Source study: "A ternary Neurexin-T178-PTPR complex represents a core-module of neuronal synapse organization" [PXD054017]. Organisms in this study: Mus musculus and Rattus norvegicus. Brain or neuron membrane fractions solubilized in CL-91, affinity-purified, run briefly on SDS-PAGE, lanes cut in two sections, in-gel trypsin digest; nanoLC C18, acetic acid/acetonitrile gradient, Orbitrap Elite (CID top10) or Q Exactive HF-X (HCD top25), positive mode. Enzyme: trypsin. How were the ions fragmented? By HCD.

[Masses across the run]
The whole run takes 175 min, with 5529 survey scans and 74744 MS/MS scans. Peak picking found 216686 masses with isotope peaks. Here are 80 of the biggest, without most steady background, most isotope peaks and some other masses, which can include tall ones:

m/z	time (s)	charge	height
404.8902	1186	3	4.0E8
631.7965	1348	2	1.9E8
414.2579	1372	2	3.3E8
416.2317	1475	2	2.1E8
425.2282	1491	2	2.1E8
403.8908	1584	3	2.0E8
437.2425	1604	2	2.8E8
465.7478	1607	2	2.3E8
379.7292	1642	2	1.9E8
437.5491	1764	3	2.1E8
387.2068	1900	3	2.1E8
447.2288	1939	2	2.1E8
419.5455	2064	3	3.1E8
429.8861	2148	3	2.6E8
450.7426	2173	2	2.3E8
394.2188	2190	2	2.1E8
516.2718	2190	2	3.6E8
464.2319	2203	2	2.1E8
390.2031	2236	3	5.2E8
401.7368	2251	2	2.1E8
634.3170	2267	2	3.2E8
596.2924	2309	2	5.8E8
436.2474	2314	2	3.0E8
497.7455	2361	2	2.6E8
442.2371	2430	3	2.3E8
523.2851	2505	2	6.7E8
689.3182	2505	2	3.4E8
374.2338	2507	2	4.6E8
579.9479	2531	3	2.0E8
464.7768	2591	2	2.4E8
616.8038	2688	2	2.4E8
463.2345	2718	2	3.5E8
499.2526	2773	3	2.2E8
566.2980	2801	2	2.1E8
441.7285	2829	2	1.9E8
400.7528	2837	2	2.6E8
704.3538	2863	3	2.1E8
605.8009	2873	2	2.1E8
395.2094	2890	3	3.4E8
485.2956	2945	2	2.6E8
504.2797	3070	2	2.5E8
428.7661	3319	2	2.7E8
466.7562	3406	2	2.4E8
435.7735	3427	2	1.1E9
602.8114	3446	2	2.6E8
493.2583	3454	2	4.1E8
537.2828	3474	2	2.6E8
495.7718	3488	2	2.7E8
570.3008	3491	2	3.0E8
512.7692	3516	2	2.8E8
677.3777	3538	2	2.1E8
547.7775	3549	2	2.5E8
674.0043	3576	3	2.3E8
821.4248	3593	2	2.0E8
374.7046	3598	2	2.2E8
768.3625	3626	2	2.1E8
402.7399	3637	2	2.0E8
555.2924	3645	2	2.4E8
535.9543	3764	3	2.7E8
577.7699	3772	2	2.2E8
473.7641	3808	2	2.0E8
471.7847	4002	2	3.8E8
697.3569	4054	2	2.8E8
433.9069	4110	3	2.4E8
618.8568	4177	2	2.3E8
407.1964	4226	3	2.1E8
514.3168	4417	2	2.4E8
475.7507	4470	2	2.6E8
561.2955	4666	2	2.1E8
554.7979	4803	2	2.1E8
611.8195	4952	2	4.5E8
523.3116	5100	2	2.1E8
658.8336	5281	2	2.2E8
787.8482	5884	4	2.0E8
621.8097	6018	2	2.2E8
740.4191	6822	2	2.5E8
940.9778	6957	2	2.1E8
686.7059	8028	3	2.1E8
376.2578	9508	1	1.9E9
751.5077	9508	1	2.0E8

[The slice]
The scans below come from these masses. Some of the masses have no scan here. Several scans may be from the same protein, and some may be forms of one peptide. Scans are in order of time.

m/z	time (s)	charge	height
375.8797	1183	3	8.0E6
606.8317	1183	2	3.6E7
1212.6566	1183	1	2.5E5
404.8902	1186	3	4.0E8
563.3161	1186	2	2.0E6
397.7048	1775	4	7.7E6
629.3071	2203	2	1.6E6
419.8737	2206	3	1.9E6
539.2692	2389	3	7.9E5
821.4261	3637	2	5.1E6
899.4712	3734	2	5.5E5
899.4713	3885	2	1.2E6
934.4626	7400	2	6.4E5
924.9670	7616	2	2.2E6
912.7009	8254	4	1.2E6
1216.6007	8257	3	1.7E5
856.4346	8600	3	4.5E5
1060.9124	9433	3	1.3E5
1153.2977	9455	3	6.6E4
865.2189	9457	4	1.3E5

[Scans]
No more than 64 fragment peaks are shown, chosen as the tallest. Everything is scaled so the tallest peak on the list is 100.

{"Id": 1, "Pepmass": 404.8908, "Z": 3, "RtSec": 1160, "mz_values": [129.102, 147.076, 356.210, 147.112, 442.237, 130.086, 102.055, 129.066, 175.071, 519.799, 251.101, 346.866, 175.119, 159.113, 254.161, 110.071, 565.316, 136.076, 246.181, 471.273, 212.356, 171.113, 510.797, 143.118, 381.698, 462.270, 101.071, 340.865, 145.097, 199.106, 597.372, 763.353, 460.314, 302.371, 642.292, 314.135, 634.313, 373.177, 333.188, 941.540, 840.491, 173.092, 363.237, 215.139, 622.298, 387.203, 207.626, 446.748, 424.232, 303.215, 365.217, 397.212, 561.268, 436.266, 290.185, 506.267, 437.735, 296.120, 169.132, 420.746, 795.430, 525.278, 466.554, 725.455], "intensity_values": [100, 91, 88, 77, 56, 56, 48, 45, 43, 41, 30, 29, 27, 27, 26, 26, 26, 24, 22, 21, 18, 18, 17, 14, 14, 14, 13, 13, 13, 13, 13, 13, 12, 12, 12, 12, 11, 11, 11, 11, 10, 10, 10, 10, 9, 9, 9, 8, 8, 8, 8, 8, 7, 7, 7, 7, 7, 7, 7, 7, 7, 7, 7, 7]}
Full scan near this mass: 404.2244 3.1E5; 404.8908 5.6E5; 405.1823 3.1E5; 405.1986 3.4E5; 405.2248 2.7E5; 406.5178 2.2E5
Top candidate: SSPTDKHTLVK [0.99]
Annotated peaks: immonium H = 110.071 | y1-H2O = 129.102 | y1-NH3 = 130.086 | a2 = 147.076 | y1 = 147.112 | b2 = 175.071 | y2 = 246.181 | y5-H2O^2 = 290.185 | int. PTD-H2O = 296.120 | int. PTD = 314.135 | y9^3 = 346.866 | y6^2 = 363.237 | y7^2 = 420.746 | y4 = 460.314 | y8-H2O^2 = 462.270 | y8^2 = 471.273 | y9-H2O^2 = 510.797 | y9^2 = 519.799 | y5 = 597.372 | y7 = 840.491 | y8 = 941.540

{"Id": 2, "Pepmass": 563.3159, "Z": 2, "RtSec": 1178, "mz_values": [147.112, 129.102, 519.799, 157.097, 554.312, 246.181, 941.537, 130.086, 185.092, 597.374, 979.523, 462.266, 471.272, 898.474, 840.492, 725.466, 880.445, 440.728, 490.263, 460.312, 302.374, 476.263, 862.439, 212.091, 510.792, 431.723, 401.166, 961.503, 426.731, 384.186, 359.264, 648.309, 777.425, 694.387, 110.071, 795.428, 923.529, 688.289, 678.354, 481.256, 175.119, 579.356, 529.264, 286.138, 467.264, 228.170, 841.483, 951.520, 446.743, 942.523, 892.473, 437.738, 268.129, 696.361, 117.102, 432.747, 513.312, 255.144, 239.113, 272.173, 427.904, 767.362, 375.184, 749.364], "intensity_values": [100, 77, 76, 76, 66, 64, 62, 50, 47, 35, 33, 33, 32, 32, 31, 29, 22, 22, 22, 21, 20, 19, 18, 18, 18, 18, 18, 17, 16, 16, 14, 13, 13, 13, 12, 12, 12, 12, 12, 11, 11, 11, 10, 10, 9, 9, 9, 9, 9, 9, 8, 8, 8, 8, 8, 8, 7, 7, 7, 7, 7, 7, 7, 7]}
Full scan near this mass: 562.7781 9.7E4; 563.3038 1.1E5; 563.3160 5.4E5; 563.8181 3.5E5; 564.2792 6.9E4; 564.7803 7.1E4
Compared with scan 1, the neutral mass is about 87.03 Da lighter. The two peak together, so the shorter may have broken off the longer in the ion source. The peaks in common include that scan's y1, y2, y4, y5, y7, y8, y8^2 and y9^2.
Top candidate: SPTDKHTLVK [0.99]
Annotated peaks: immonium H = 110.071 | y1-H2O = 129.102 | y1-NH3 = 130.086 | y1 = 147.112 | a2 = 157.097 | b2 = 185.092 | y2-H2O = 228.170 | int. HT = 239.113 | y2 = 246.181 | b3-H2O = 268.129 | b3 = 286.138 | y3 = 359.264 | b7-H2O^2 = 375.184 | b7^2 = 384.186 | b4 = 401.166 | b8-H2O^2 = 431.723 | b8^2 = 440.728 | y4 = 460.312 | y8-H2O^2 = 462.266 | y8^2 = 471.272 | b9-H2O^2 = 481.256 | b9^2 = 490.263 | y9-H2O^2 = 510.792 | y9^2 = 519.799 | b5 = 529.264 | p-H2O^2 = 554.312 | y5-H2O = 579.356 | y5 = 597.374 | b6-H2O = 648.309 | y6 = 725.466 | b7-H2O = 749.364 | b7 = 767.362 | y7 = 840.492 | y7 iso1 = 841.483 | b8-H2O = 862.439 | b8 = 880.445 | y8-H2O = 923.529 | y8 = 941.537 | a9 = 951.520 | b9-H2O = 961.503 | b9 = 979.523

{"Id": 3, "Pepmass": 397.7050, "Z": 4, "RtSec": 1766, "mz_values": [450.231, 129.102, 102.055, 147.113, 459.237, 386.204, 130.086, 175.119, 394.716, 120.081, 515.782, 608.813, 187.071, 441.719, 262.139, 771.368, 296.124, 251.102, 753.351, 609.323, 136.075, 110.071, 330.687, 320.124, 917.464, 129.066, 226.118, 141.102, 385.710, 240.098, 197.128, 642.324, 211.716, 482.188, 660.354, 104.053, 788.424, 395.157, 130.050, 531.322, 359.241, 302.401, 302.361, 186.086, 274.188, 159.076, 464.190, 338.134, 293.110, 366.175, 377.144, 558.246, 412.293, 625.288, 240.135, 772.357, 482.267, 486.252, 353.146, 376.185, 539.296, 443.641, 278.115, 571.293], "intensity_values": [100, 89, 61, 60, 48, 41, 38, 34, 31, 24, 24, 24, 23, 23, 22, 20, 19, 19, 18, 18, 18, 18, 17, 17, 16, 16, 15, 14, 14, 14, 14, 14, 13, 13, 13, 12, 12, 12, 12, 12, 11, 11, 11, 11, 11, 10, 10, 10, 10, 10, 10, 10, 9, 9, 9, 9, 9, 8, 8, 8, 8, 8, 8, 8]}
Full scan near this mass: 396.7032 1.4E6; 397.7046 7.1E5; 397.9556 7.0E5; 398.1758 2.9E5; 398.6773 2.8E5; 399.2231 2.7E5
Top candidate: NEKGEIEQERIDK [0.50] or NEKGEIEQERLDK [0.50]
These differ only by I and L, which have the same mass.
Annotated peaks under the best match: immonium E = 102.055 | y1-H2O = 129.102 | y1-NH3 = 130.086 | y1 = 147.113 | y2 = 262.139 | y5^2 = 330.687 | y6-H2O^2 = 385.710 | y6-NH3^2 = 386.204 | y6^2 = 394.716 | y7-H2O^2 = 450.231 | y7^2 = 459.237 | y8^2 = 515.782 | y4 = 531.322 | b5 = 558.246 | y9-H2O^2 = 571.293 | y10^2 = 608.813 | y10^2 iso1 = 609.323 | y6 = 788.424 | y7 = 917.464

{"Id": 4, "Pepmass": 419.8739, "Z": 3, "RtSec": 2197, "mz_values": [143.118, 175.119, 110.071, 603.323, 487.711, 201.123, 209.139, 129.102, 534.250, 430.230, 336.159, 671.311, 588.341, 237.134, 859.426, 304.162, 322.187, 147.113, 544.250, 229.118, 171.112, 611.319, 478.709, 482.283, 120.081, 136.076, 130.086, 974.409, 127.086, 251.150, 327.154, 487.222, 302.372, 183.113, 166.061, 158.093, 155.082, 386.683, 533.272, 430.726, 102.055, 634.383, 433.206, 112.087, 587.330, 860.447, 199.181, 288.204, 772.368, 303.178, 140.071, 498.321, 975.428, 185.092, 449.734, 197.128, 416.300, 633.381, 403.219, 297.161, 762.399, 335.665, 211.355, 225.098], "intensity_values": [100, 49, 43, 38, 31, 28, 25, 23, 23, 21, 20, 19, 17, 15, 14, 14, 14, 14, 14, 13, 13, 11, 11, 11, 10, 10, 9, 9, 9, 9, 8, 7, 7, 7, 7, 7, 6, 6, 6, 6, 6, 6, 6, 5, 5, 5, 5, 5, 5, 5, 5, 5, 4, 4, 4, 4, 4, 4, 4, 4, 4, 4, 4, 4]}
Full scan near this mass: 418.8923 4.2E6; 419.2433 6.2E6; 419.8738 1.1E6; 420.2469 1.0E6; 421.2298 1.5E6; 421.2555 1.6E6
Top candidate: GIIDSTHTEQ(deam)R [0.98]
Annotated peaks: immonium E = 102.055 | immonium H = 110.071 | immonium R-NH3 = 112.087 | a2 = 143.118 | y1-NH3 = 158.093 | b2 = 171.112 | y1 = 175.119 | int. ID-CO = 201.123 | int. ID = 229.118 | y2 = 304.162 | y5-H2O^2 = 327.154 | y5^2 = 336.159 | y6^2 = 386.683 | y3 = 433.206 | y8-H2O^2 = 478.709 | y8^2 = 487.711 | y4 = 534.250 | y9^2 = 544.250 | y5 = 671.311 | y6 = 772.368 | y8 = 974.409 | y8 iso1 = 975.428

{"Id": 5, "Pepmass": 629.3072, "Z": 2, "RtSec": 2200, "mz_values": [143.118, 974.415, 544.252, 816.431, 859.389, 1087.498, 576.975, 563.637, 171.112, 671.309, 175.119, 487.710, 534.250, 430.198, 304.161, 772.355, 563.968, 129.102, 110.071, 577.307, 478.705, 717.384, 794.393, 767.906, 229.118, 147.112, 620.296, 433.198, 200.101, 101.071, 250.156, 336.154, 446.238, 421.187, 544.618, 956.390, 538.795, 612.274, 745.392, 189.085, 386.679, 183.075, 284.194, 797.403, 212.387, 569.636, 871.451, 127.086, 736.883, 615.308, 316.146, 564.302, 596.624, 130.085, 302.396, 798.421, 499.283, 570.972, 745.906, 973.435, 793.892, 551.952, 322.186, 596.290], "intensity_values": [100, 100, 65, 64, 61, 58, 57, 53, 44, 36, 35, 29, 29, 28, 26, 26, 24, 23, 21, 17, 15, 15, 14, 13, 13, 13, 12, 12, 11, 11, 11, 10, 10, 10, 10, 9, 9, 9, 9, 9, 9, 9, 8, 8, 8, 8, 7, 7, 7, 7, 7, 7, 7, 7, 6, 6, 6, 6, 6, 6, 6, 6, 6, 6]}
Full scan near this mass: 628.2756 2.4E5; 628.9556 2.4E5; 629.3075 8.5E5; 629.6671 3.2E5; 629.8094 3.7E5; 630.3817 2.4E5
Same neutral mass as scan 4, at another charge and at about the same time. Shared peaks include that scan's y4, y5, y5^2, y6, y6^2, y8, y8^2 and y9^2.
Top candidate: GIIDSTHTEQ(deam)R [0.99]
Annotated peaks: immonium H = 110.071 | a2 = 143.118 | b2 = 171.112 | y1 = 175.119 | int. ST = 189.085 | int. ID = 229.118 | b3 = 284.194 | y2 = 304.161 | int. IDS = 316.146 | y5^2 = 336.154 | y6^2 = 386.679 | y7-H2O^2 = 421.187 | y7^2 = 430.198 | y8-H2O^2 = 478.705 | y8^2 = 487.710 | y4 = 534.250 | y9^2 = 544.252 | p-H2O^2 = 620.296 | y5 = 671.309 | y6 = 772.355 | y7 = 859.389 | y8 = 974.415 | y9 = 1087.498

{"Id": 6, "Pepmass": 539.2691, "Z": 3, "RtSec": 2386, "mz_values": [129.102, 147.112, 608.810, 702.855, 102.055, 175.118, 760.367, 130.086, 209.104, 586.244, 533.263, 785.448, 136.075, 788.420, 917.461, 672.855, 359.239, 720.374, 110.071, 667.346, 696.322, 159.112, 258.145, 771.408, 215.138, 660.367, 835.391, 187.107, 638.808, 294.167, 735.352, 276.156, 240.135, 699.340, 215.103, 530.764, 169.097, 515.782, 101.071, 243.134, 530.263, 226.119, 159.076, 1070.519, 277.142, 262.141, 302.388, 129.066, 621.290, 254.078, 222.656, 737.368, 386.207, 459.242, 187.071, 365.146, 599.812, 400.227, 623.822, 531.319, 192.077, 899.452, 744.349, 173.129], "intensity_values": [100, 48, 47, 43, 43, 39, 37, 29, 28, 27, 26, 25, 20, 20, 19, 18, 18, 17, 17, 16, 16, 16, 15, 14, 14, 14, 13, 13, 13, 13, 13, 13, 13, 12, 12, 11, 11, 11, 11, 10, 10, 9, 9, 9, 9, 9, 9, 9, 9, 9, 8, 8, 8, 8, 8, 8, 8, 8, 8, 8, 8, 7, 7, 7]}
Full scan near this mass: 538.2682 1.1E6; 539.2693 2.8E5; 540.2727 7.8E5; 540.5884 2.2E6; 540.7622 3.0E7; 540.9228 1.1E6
Top candidate: (fo)-NEKGEIEQERIDK [0.45] or (fo)-NEKGEIEQERLDK [0.45]
These differ only by I and L, which have the same mass.
Annotated peaks under the best match: immonium Q = 101.071 | immonium E = 102.055 | y1-H2O = 129.102 | y1-NH3 = 130.086 | y1 = 147.112 | b3-NH3^2 = 192.077 | b2-H2O = 254.078 | y2 = 262.141 | y6-NH3^2 = 386.207 | y7^2 = 459.242 | y8^2 = 515.782 | y4 = 531.319 | p-H2O^3 = 533.263 | b5 = 586.244 | y10-H2O^2 = 599.812 | y10^2 = 608.810 | b10^2 = 621.290 | y5 = 660.367 | y11^2 = 672.855 | b6 = 699.340 | b12^2 = 735.352 | y12^2 = 737.368 | y6-NH3 = 771.408 | y6 = 788.420 | y7-H2O = 899.452 | y7 = 917.461

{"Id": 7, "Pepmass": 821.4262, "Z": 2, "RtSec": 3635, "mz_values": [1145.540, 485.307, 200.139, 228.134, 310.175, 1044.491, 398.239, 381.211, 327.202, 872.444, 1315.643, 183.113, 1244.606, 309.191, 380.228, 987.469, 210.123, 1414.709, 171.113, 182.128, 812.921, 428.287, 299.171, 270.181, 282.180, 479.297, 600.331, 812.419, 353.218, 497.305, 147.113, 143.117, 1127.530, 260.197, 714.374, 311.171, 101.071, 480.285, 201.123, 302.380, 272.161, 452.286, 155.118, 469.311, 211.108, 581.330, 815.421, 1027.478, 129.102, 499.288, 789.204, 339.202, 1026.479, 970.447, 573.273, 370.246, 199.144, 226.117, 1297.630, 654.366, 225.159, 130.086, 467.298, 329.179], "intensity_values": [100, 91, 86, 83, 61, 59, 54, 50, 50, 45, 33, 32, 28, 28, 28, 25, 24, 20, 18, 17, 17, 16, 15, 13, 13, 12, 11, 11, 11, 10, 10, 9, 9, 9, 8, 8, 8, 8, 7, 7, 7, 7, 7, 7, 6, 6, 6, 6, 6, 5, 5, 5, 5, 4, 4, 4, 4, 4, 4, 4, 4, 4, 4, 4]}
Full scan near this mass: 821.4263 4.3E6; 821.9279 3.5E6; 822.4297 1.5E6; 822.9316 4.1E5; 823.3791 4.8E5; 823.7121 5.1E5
Top candidate: QVVAVTGDGTNDGPALK [0.99]
Annotated peaks: a1 = 101.071 | y1-H2O = 129.102 | y1-NH3 = 130.086 | int. VA-CO = 143.117 | y1 = 147.113 | int. VA = 171.113 | int. VT-H2O = 183.113 | int. VV = 199.144 | a2 = 200.139 | int. VT = 201.123 | b2-H2O = 210.123 | b2-NH3 = 211.108 | int. GPA = 226.117 | b2 = 228.134 | y2 = 260.197 | int. VVA = 270.181 | int. AVT = 272.161 | int. PAL = 282.180 | b3-H2O = 309.191 | b3-NH3 = 310.175 | b3 = 327.202 | int. AVTG = 329.179 | int. GPAL = 339.202 | a4 = 370.246 | b4-H2O = 380.228 | b4-NH3 = 381.211 | b4 = 398.239 | y4 = 428.287 | a5 = 469.311 | b5-H2O = 479.297 | b5-NH3 = 480.285 | y5 = 485.307 | b5 = 497.305 | y12^2 = 573.273 | b6-NH3 = 581.330 | y6 = 600.331 | y7 = 714.374 | p-H2O^2 = 812.419 | p-H2O^2 iso1 = 812.921 | y8 = 815.421 | y9 = 872.444 | y10-NH3 = 970.447 | y10 = 987.469 | y11-H2O = 1026.479 | y11-H2O iso1 = 1027.478 | y11 = 1044.491 | y12-H2O = 1127.530 | y12 = 1145.540 | y13 = 1244.606 | y14-H2O = 1297.630 | y14 = 1315.643 | y15 = 1414.709

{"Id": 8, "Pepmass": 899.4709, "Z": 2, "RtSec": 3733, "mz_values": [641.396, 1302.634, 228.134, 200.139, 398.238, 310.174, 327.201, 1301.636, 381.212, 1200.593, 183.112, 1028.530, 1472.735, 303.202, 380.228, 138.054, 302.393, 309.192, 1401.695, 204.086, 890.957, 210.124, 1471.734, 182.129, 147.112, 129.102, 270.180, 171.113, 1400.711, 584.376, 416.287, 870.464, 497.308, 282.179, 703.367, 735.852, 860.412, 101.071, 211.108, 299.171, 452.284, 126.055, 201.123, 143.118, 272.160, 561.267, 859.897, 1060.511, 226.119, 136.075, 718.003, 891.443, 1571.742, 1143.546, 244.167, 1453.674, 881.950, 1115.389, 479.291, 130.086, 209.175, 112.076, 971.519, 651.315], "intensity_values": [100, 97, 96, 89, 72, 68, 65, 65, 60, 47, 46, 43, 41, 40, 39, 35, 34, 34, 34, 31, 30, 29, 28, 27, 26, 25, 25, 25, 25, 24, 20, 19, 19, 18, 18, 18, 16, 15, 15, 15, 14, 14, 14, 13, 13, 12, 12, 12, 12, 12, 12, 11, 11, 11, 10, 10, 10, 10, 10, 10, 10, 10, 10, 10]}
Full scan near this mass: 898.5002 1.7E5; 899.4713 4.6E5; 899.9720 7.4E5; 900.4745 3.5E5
Compared with scan 7, this peptide measures about 156.09 Da heavier. Recurring here: scan 7's b2, b3, b4, b5 and y1. Shifted by that mass: that scan's y2 to 416.287 (y3 here), y4 to 584.376 (y5 here), y5 to 641.396 (y6 here), y7 to 870.464 (y8 here), y8 to 971.519 (y9 here).
Top candidate: QVVAVTGDGTNDGPALK(fo)K [0.90]
Annotated peaks: a1 = 101.071 | y1-H2O = 129.102 | y1-NH3 = 130.086 | int. VA-CO = 143.118 | y1 = 147.112 | int. VA = 171.113 | int. VT-H2O = 183.112 | a2 = 200.139 | int. VT = 201.123 | b2-H2O = 210.124 | b2-NH3 = 211.108 | int. GPA = 226.119 | b2 = 228.134 | int. LK(fo) = 270.180 | int. AVT = 272.160 | int. PAL = 282.179 | y2 = 303.202 | b3-H2O = 309.192 | b3-NH3 = 310.174 | b3 = 327.201 | b4-H2O = 380.228 | b4-NH3 = 381.212 | b4 = 398.238 | y3 = 416.287 | b5-H2O = 479.291 | b5 = 497.308 | y5 = 584.376 | y6 = 641.396 | y13^2 = 651.315 | y8 = 870.464 | p-NH3^2 = 890.957 | y9 = 971.519 | y10 = 1028.530 | y11 = 1143.546 | y12 = 1200.593 | y13 = 1301.636 | y13 iso1 = 1302.634 | y14 = 1400.711 | y14 iso1 = 1401.695 | y15 = 1471.734 | y15 iso1 = 1472.735

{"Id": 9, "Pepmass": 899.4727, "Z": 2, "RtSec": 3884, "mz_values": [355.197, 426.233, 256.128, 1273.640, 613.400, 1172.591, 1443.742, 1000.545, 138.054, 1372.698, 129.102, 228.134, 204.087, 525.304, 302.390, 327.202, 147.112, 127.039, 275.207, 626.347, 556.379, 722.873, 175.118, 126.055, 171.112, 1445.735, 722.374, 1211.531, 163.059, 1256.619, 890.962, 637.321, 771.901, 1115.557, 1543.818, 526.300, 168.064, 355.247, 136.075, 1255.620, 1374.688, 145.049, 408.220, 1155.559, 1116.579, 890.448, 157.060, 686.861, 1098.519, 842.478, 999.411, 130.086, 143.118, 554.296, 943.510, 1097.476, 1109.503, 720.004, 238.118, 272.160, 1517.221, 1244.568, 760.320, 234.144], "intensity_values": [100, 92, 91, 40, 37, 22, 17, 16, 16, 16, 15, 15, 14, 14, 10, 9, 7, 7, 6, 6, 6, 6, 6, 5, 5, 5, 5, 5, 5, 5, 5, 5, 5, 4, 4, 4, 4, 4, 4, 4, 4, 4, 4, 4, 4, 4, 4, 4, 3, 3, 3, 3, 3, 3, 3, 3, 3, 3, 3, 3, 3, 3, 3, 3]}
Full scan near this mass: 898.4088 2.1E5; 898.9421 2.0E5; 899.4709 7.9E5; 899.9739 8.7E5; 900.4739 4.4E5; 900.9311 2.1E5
Top candidate: (fo)-QVVAVTGDGTNDGPALKK [0.90]
Annotated peaks: y1-H2O = 129.102 | y1-NH3 = 130.086 | int. VA-CO = 143.118 | y1 = 147.112 | b1 = 157.060 | int. VA = 171.112 | a2 = 228.134 | b2-H2O = 238.118 | b2 = 256.128 | int. AVT = 272.160 | y2 = 275.207 | a3 = 327.202 | b3 = 355.197 | b4-H2O = 408.220 | b4 = 426.233 | b5 = 525.304 | b5 iso1 = 526.300 | y5 = 556.379 | y6 = 613.400 | b6 = 626.347 | y13^2 = 637.321 | y14^2 = 686.861 | y15^2 = 722.374 | y15^2 iso1 = 722.873 | y16^2 = 771.901 | y8 = 842.478 | p-H2O^2 = 890.448 | p-NH3^2 = 890.962 | y9 = 943.510 | y10 = 1000.545 | y11-NH3 = 1098.519 | y11 = 1115.557 | y12-NH3 = 1155.559 | y12 = 1172.591 | y13-H2O = 1255.620 | y13-NH3 = 1256.619 | y13 = 1273.640 | y14 = 1372.698 | y15 = 1443.742

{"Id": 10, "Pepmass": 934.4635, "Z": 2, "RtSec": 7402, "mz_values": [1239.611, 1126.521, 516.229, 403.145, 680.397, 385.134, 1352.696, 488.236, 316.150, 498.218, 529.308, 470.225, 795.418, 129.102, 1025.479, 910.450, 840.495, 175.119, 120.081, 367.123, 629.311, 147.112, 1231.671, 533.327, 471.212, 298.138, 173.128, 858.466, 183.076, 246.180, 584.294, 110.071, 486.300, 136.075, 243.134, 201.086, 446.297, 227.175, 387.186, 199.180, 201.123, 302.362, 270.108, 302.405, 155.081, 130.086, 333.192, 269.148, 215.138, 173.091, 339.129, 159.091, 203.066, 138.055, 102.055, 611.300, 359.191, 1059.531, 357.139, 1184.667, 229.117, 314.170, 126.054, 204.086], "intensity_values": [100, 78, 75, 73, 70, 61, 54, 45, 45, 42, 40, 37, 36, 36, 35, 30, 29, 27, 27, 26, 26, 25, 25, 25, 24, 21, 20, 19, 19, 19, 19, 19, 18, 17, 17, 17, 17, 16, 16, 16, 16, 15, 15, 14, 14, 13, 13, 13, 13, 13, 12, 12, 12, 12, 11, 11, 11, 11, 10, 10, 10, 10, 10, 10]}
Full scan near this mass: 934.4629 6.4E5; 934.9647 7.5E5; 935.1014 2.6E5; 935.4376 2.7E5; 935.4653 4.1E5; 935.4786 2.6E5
Top candidate: EASDIILTDDN(deam)FSSIVK [0.99]
Annotated peaks: a1 = 102.055 | immonium F = 120.081 | y1-H2O = 129.102 | y1-NH3 = 130.086 | y1 = 147.112 | a2 = 173.091 | int. SI-CO = 173.128 | b2-H2O = 183.076 | int. II-CO = 199.180 | b2 = 201.086 | int. SI = 201.123 | int. SD = 203.066 | int. LT = 215.138 | int. II = 227.175 | int. DI = 229.117 | y2 = 246.180 | b3-H2O = 270.108 | int. SDI-H2O = 298.138 | int. SDI = 316.150 | b4-H2O = 385.134 | int. ASDI = 387.186 | b4 = 403.145 | y4 = 446.297 | a5 = 488.236 | b5-H2O = 498.218 | b5 = 516.229 | y5 = 533.327 | b6-H2O = 611.300 | b6 = 629.311 | y6 = 680.397 | y7 = 795.418 | y8 = 910.450 | y9 = 1025.479 | y10 = 1126.521 | y11 = 1239.611 | y12 = 1352.696

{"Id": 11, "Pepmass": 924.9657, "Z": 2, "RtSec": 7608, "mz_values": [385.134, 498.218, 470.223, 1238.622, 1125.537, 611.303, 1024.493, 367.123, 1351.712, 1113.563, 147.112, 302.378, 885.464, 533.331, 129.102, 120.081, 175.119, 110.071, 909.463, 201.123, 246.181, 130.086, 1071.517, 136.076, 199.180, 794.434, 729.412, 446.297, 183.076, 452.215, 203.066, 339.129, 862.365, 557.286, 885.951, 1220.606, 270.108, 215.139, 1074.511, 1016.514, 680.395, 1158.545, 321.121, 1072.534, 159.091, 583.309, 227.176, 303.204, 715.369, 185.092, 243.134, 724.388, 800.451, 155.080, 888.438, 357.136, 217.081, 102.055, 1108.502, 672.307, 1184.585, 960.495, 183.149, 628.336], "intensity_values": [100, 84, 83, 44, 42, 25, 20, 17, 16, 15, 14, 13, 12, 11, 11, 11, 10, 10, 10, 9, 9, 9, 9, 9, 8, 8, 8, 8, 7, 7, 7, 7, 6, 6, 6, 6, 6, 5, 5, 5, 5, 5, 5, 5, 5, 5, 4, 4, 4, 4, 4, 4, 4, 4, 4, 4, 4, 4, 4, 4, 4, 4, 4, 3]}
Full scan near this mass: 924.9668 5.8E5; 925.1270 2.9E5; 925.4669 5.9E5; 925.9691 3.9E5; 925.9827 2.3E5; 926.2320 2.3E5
Top candidate: EASD(-h2o)IILTDDNFSSIVK [0.40] or EAS(-h2o)DIILTDDNFSSIVK [0.30] or E(-h2o)ASDIILTDDNFSSIVK [0.20]
The peaks do not settle the modification site.
Annotated peaks under the best match: a1 = 102.055 | immonium F = 120.081 | y1-H2O = 129.102 | y1-NH3 = 130.086 | y1 = 147.112 | b2-H2O = 183.076 | int. II-CO = 199.180 | int. SI = 201.123 | int. LT = 215.139 | int. TD = 217.081 | int. II = 227.176 | y2 = 246.181 | b3-H2O = 270.108 | a4 = 357.136 | b4-H2O = 367.123 | b4 = 385.134 | y4 = 446.297 | a5 = 470.223 | b5 = 498.218 | y5 = 533.331 | a6 = 583.309 | b6 = 611.303 | y6 = 680.395 | b7 = 724.388 | y7 = 794.434 | y8 = 909.463 | y9 = 1024.493 | y10-NH3 = 1108.502 | y10 = 1125.537 | y11-H2O = 1220.606 | y11 = 1238.622 | y12 = 1351.712

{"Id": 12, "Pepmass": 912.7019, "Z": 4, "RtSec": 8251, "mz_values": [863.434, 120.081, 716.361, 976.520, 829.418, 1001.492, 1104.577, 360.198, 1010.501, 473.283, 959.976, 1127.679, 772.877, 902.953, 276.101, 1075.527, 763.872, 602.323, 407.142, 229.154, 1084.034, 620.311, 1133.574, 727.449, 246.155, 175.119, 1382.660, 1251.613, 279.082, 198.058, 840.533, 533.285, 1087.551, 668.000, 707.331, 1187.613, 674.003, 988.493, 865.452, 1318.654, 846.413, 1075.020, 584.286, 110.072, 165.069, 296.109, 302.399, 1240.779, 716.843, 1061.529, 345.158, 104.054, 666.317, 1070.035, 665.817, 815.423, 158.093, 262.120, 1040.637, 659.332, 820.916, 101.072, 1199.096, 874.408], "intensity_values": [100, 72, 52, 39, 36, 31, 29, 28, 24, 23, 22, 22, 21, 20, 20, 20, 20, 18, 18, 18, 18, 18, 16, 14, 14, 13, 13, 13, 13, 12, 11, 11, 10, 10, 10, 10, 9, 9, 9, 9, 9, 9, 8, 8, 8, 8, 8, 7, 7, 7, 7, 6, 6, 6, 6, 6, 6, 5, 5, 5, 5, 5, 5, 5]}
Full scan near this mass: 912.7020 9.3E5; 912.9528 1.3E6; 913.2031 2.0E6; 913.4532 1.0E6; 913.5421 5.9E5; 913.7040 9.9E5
Top candidate: NAPLHSPPSEHYTIIFNTFVMM(ox)QLFNEINAR [0.95]
Annotated peaks: immonium Q = 101.072 | immonium M = 104.054 | immonium H = 110.072 | immonium F = 120.081 | a2 = 158.093 | y1 = 175.119 | y2 = 246.155 | int. FN = 262.120 | int. M(ox)Q = 276.101 | int. MM(ox) = 279.082 | y3 = 360.198 | int. MM(ox)Q = 407.142 | y4 = 473.283 | b5 = 533.285 | b11^2 = 584.286 | y5 = 602.323 | b6 = 620.311 | b12^2 = 665.817 | b12^2 iso1 = 666.317 | b18^3 = 674.003 | b13-H2O^2 = 707.331 | y6 = 716.361 | b14-H2O^2 = 763.872 | b14^2 = 772.877 | b15-NH3^2 = 820.916 | b15^2 = 829.418 | y7-NH3 = 846.413 | y7 = 863.434 | b16^2 = 902.953 | b17^2 = 959.976 | y8 = 976.520 | b18-H2O^2 = 1001.492 | b18^2 = 1010.501 | b19-H2O^2 = 1075.020 | b19-NH3^2 = 1075.527 | b19^2 = 1084.034 | y9-NH3 = 1087.551 | y9 = 1104.577 | b20^2 = 1133.574 | y10-CH4SO = 1187.613 | b21^2 = 1199.096 | y10 = 1251.613 | y11-CH4SO = 1318.654 | y11 = 1382.660
Likely also present: LSLSNAISTVLPLTQLR (2+, m/z 913.54): y6 = 727.449 | y7 = 840.533 | y9 = 1040.637 | y10 = 1127.679

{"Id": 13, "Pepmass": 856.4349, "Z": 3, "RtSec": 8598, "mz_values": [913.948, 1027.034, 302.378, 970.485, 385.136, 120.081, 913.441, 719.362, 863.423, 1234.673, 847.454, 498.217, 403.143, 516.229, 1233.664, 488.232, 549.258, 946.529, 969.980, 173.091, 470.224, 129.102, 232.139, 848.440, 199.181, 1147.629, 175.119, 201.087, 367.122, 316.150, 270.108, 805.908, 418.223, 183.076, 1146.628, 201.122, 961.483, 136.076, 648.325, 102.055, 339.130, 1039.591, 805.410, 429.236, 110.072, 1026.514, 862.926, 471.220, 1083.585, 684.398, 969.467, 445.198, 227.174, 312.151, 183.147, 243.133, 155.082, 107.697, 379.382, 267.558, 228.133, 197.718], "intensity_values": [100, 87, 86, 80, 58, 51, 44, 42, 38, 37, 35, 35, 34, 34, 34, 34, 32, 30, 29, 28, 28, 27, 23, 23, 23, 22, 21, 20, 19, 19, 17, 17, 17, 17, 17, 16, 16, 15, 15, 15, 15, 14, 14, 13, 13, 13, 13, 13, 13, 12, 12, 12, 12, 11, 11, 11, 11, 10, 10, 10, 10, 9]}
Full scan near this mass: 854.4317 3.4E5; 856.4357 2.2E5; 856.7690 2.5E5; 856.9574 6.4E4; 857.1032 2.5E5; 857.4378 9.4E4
Against scan 10, the neutral mass is about 699.37 Da heavier. Recurring here: that scan's b2, b4 and b5.
Top candidate: EASDIILTDDNFSSIVKAVMWGR [0.99]
Annotated peaks: a1 = 102.055 | immonium F = 120.081 | a2 = 173.091 | y1 = 175.119 | b2-H2O = 183.076 | int. II-CO = 199.181 | b2 = 201.087 | int. SI = 201.122 | int. II = 227.174 | y2 = 232.139 | b3-H2O = 270.108 | y5-NH3^2 = 316.150 | b4-H2O = 385.136 | b4 = 403.143 | y3 = 418.223 | int. SDII = 429.236 | int. LTDD = 445.198 | a5 = 488.232 | b5-H2O = 498.217 | b5 = 516.229 | y4 = 549.258 | y5 = 648.325 | y6 = 719.362 | y14^2 = 805.410 | y14^2 iso1 = 805.908 | y7 = 847.454 | y15^2 = 862.926 | y16^2 = 913.441 | y8 = 946.529 | y17-NH3^2 = 961.483 | y17^2 = 969.980 | y18^2 = 1026.514 | y10 = 1146.628 | y10 iso1 = 1147.629 | y11 = 1233.664 | y11 iso1 = 1234.673

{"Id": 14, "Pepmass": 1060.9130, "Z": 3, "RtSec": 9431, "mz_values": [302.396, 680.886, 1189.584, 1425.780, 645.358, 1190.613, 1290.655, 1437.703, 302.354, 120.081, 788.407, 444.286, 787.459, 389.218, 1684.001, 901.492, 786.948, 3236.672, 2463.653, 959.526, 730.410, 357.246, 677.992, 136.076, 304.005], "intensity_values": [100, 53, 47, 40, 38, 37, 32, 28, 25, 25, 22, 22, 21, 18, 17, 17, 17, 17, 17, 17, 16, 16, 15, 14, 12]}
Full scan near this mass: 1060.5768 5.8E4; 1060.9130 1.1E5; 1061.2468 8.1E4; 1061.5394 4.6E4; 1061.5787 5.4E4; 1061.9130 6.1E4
Top candidate: FLQFQLTVNVVAVIVAFTGAC(cam)ITQDSPLK at M+1 [0.90]
Annotated peaks: immonium F = 120.081 | y3 = 357.246 | b3 = 389.218 | y4 = 444.286 | y7 = 788.407 | y8 = 901.492 | b8-H2O = 959.526 | y11 = 1189.584 | y12 = 1290.655 | y13 = 1437.703

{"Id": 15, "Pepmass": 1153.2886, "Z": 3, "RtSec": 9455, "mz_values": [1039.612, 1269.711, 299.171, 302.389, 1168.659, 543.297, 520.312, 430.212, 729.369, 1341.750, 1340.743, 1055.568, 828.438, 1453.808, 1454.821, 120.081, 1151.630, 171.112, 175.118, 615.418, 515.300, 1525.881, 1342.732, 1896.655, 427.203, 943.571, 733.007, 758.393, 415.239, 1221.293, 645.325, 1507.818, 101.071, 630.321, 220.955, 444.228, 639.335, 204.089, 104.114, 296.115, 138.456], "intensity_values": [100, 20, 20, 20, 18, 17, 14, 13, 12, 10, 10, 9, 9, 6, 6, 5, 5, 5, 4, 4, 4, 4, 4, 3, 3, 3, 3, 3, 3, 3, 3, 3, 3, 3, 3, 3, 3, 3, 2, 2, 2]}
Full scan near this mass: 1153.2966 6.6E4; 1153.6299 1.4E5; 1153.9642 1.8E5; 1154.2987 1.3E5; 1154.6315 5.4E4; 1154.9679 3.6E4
Top candidate: AVQMLWVNLIMDTFASLALATEPPTETLLLR [0.90]
Annotated peaks: immonium Q = 101.071 | immonium F = 120.081 | b2 = 171.112 | y1 = 175.118 | b3 = 299.171 | b4 = 430.212 | a5 = 515.300 | y9^2 = 520.312 | b5 = 543.297 | y5 = 615.418 | int. PPTETL = 639.335 | b6 = 729.369 | b7 = 828.438 | y9 = 1039.612 | b9 = 1055.568 | b10-NH3 = 1151.630 | b10 = 1168.659 | y11 = 1269.711 | y12 = 1340.743 | y12 iso1 = 1341.750 | y12 iso2 = 1342.732 | y13 = 1453.808 | y13 iso1 = 1454.821 | y14-NH3 = 1507.818

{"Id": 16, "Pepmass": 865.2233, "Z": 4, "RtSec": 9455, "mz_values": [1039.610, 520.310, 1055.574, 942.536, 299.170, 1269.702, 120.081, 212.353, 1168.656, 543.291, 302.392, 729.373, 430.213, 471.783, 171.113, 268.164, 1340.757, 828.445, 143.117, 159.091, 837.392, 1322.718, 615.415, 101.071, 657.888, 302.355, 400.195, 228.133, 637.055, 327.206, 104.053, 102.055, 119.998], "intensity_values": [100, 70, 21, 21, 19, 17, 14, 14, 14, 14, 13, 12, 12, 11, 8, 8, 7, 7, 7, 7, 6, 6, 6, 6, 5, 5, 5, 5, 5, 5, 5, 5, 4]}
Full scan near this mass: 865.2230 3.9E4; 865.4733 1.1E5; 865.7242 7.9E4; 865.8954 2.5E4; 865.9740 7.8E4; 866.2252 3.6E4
Same neutral mass as scan 15, in a different charge state and at about the same time. The peaks in common include that scan's b7, b9, b10, y5, y9, y9^2, y11 and y12.
Top candidate: AVQMLWVNLIMDTFASLALATEPPTETLLLR [0.90]
Annotated peaks: immonium Q = 101.071 | immonium E = 102.055 | immonium M = 104.053 | immonium F = 120.081 | a2 = 143.117 | immonium W = 159.091 | b2 = 171.113 | int. VQ = 228.133 | b3 = 299.170 | int. VNL = 327.206 | int. WVN = 400.195 | b4 = 430.213 | y8^2 = 471.783 | y9^2 = 520.310 | b5 = 543.291 | y5 = 615.415 | b6 = 729.373 | b7 = 828.445 | y9 = 1039.610 | b9 = 1055.574 | b10 = 1168.656 | y11 = 1269.702 | y12-H2O = 1322.718 | y12 = 1340.757

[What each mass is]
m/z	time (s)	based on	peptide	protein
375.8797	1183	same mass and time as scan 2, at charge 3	SPTDKHTLVK	Atp2b2 (or a close relative)
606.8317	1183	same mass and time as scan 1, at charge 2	SSPTDKHTLVK	Atp2b2 (or a close relative)
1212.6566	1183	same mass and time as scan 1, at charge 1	SSPTDKHTLVK	Atp2b2 (or a close relative)
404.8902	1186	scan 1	SSPTDKHTLVK	Atp2b2 (or a close relative)
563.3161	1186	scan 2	SPTDKHTLVK	Atp2b2 (or a close relative)
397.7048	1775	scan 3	NEKGEIEQERIDK (I or L uncertain)	Atp2b2 (or a close relative)
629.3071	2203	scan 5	GIIDSTHTEQ(deam)R	Atp2b2
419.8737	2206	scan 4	GIIDSTHTEQ(deam)R	Atp2b2
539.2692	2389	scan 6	(fo)-NEKGEIEQERIDK (I or L uncertain)	Atp2b2 (or a close relative)
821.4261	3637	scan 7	QVVAVTGDGTNDGPALK	Atp2b2 (or a close relative)
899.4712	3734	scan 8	QVVAVTGDGTNDGPALK(fo)K	Atp2b2 (or a close relative)
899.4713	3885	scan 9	(fo)-QVVAVTGDGTNDGPALKK	Atp2b2 (or a close relative)
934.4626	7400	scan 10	EASDIILTDDN(deam)FSSIVK	Atp2b2
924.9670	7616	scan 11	EASD(-h2o)IILTDDNFSSIVK (site uncertain)	Atp2b2
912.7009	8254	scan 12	NAPLHSPPSEHYTIIFNTFVMM(ox)QLFNEINAR	Atp2b2 (or a close relative)
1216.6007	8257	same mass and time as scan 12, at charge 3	NAPLHSPPSEHYTIIFNTFVMM(ox)QLFNEINAR	Atp2b2 (or a close relative)
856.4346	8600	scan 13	EASDIILTDDNFSSIVKAVMWGR	Atp2b2
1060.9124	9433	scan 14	FLQFQLTVNVVAVIVAFTGAC(cam)ITQDSPLK at M+1	Atp2b2 (or a close relative)
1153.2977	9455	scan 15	AVQMLWVNLIMDTFASLALATEPPTETLLLR	Atp2b2
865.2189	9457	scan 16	AVQMLWVNLIMDTFASLALATEPPTETLLLR	Atp2b2

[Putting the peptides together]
- Scans 1, 2, 3, 4, 5, 6, 7, 8, 9, 10, 11, 12, 13, 14, 15 and 16: 11 peptides of Plasma membrane calcium-transporting ATPase 2 (Atp2b2, Q9R0K7). These scans cover residues 723-735, 746-785, 802-824, 833-892 and 939-969 of its 1198 residues. 7 of the peptides could also come from a close relative.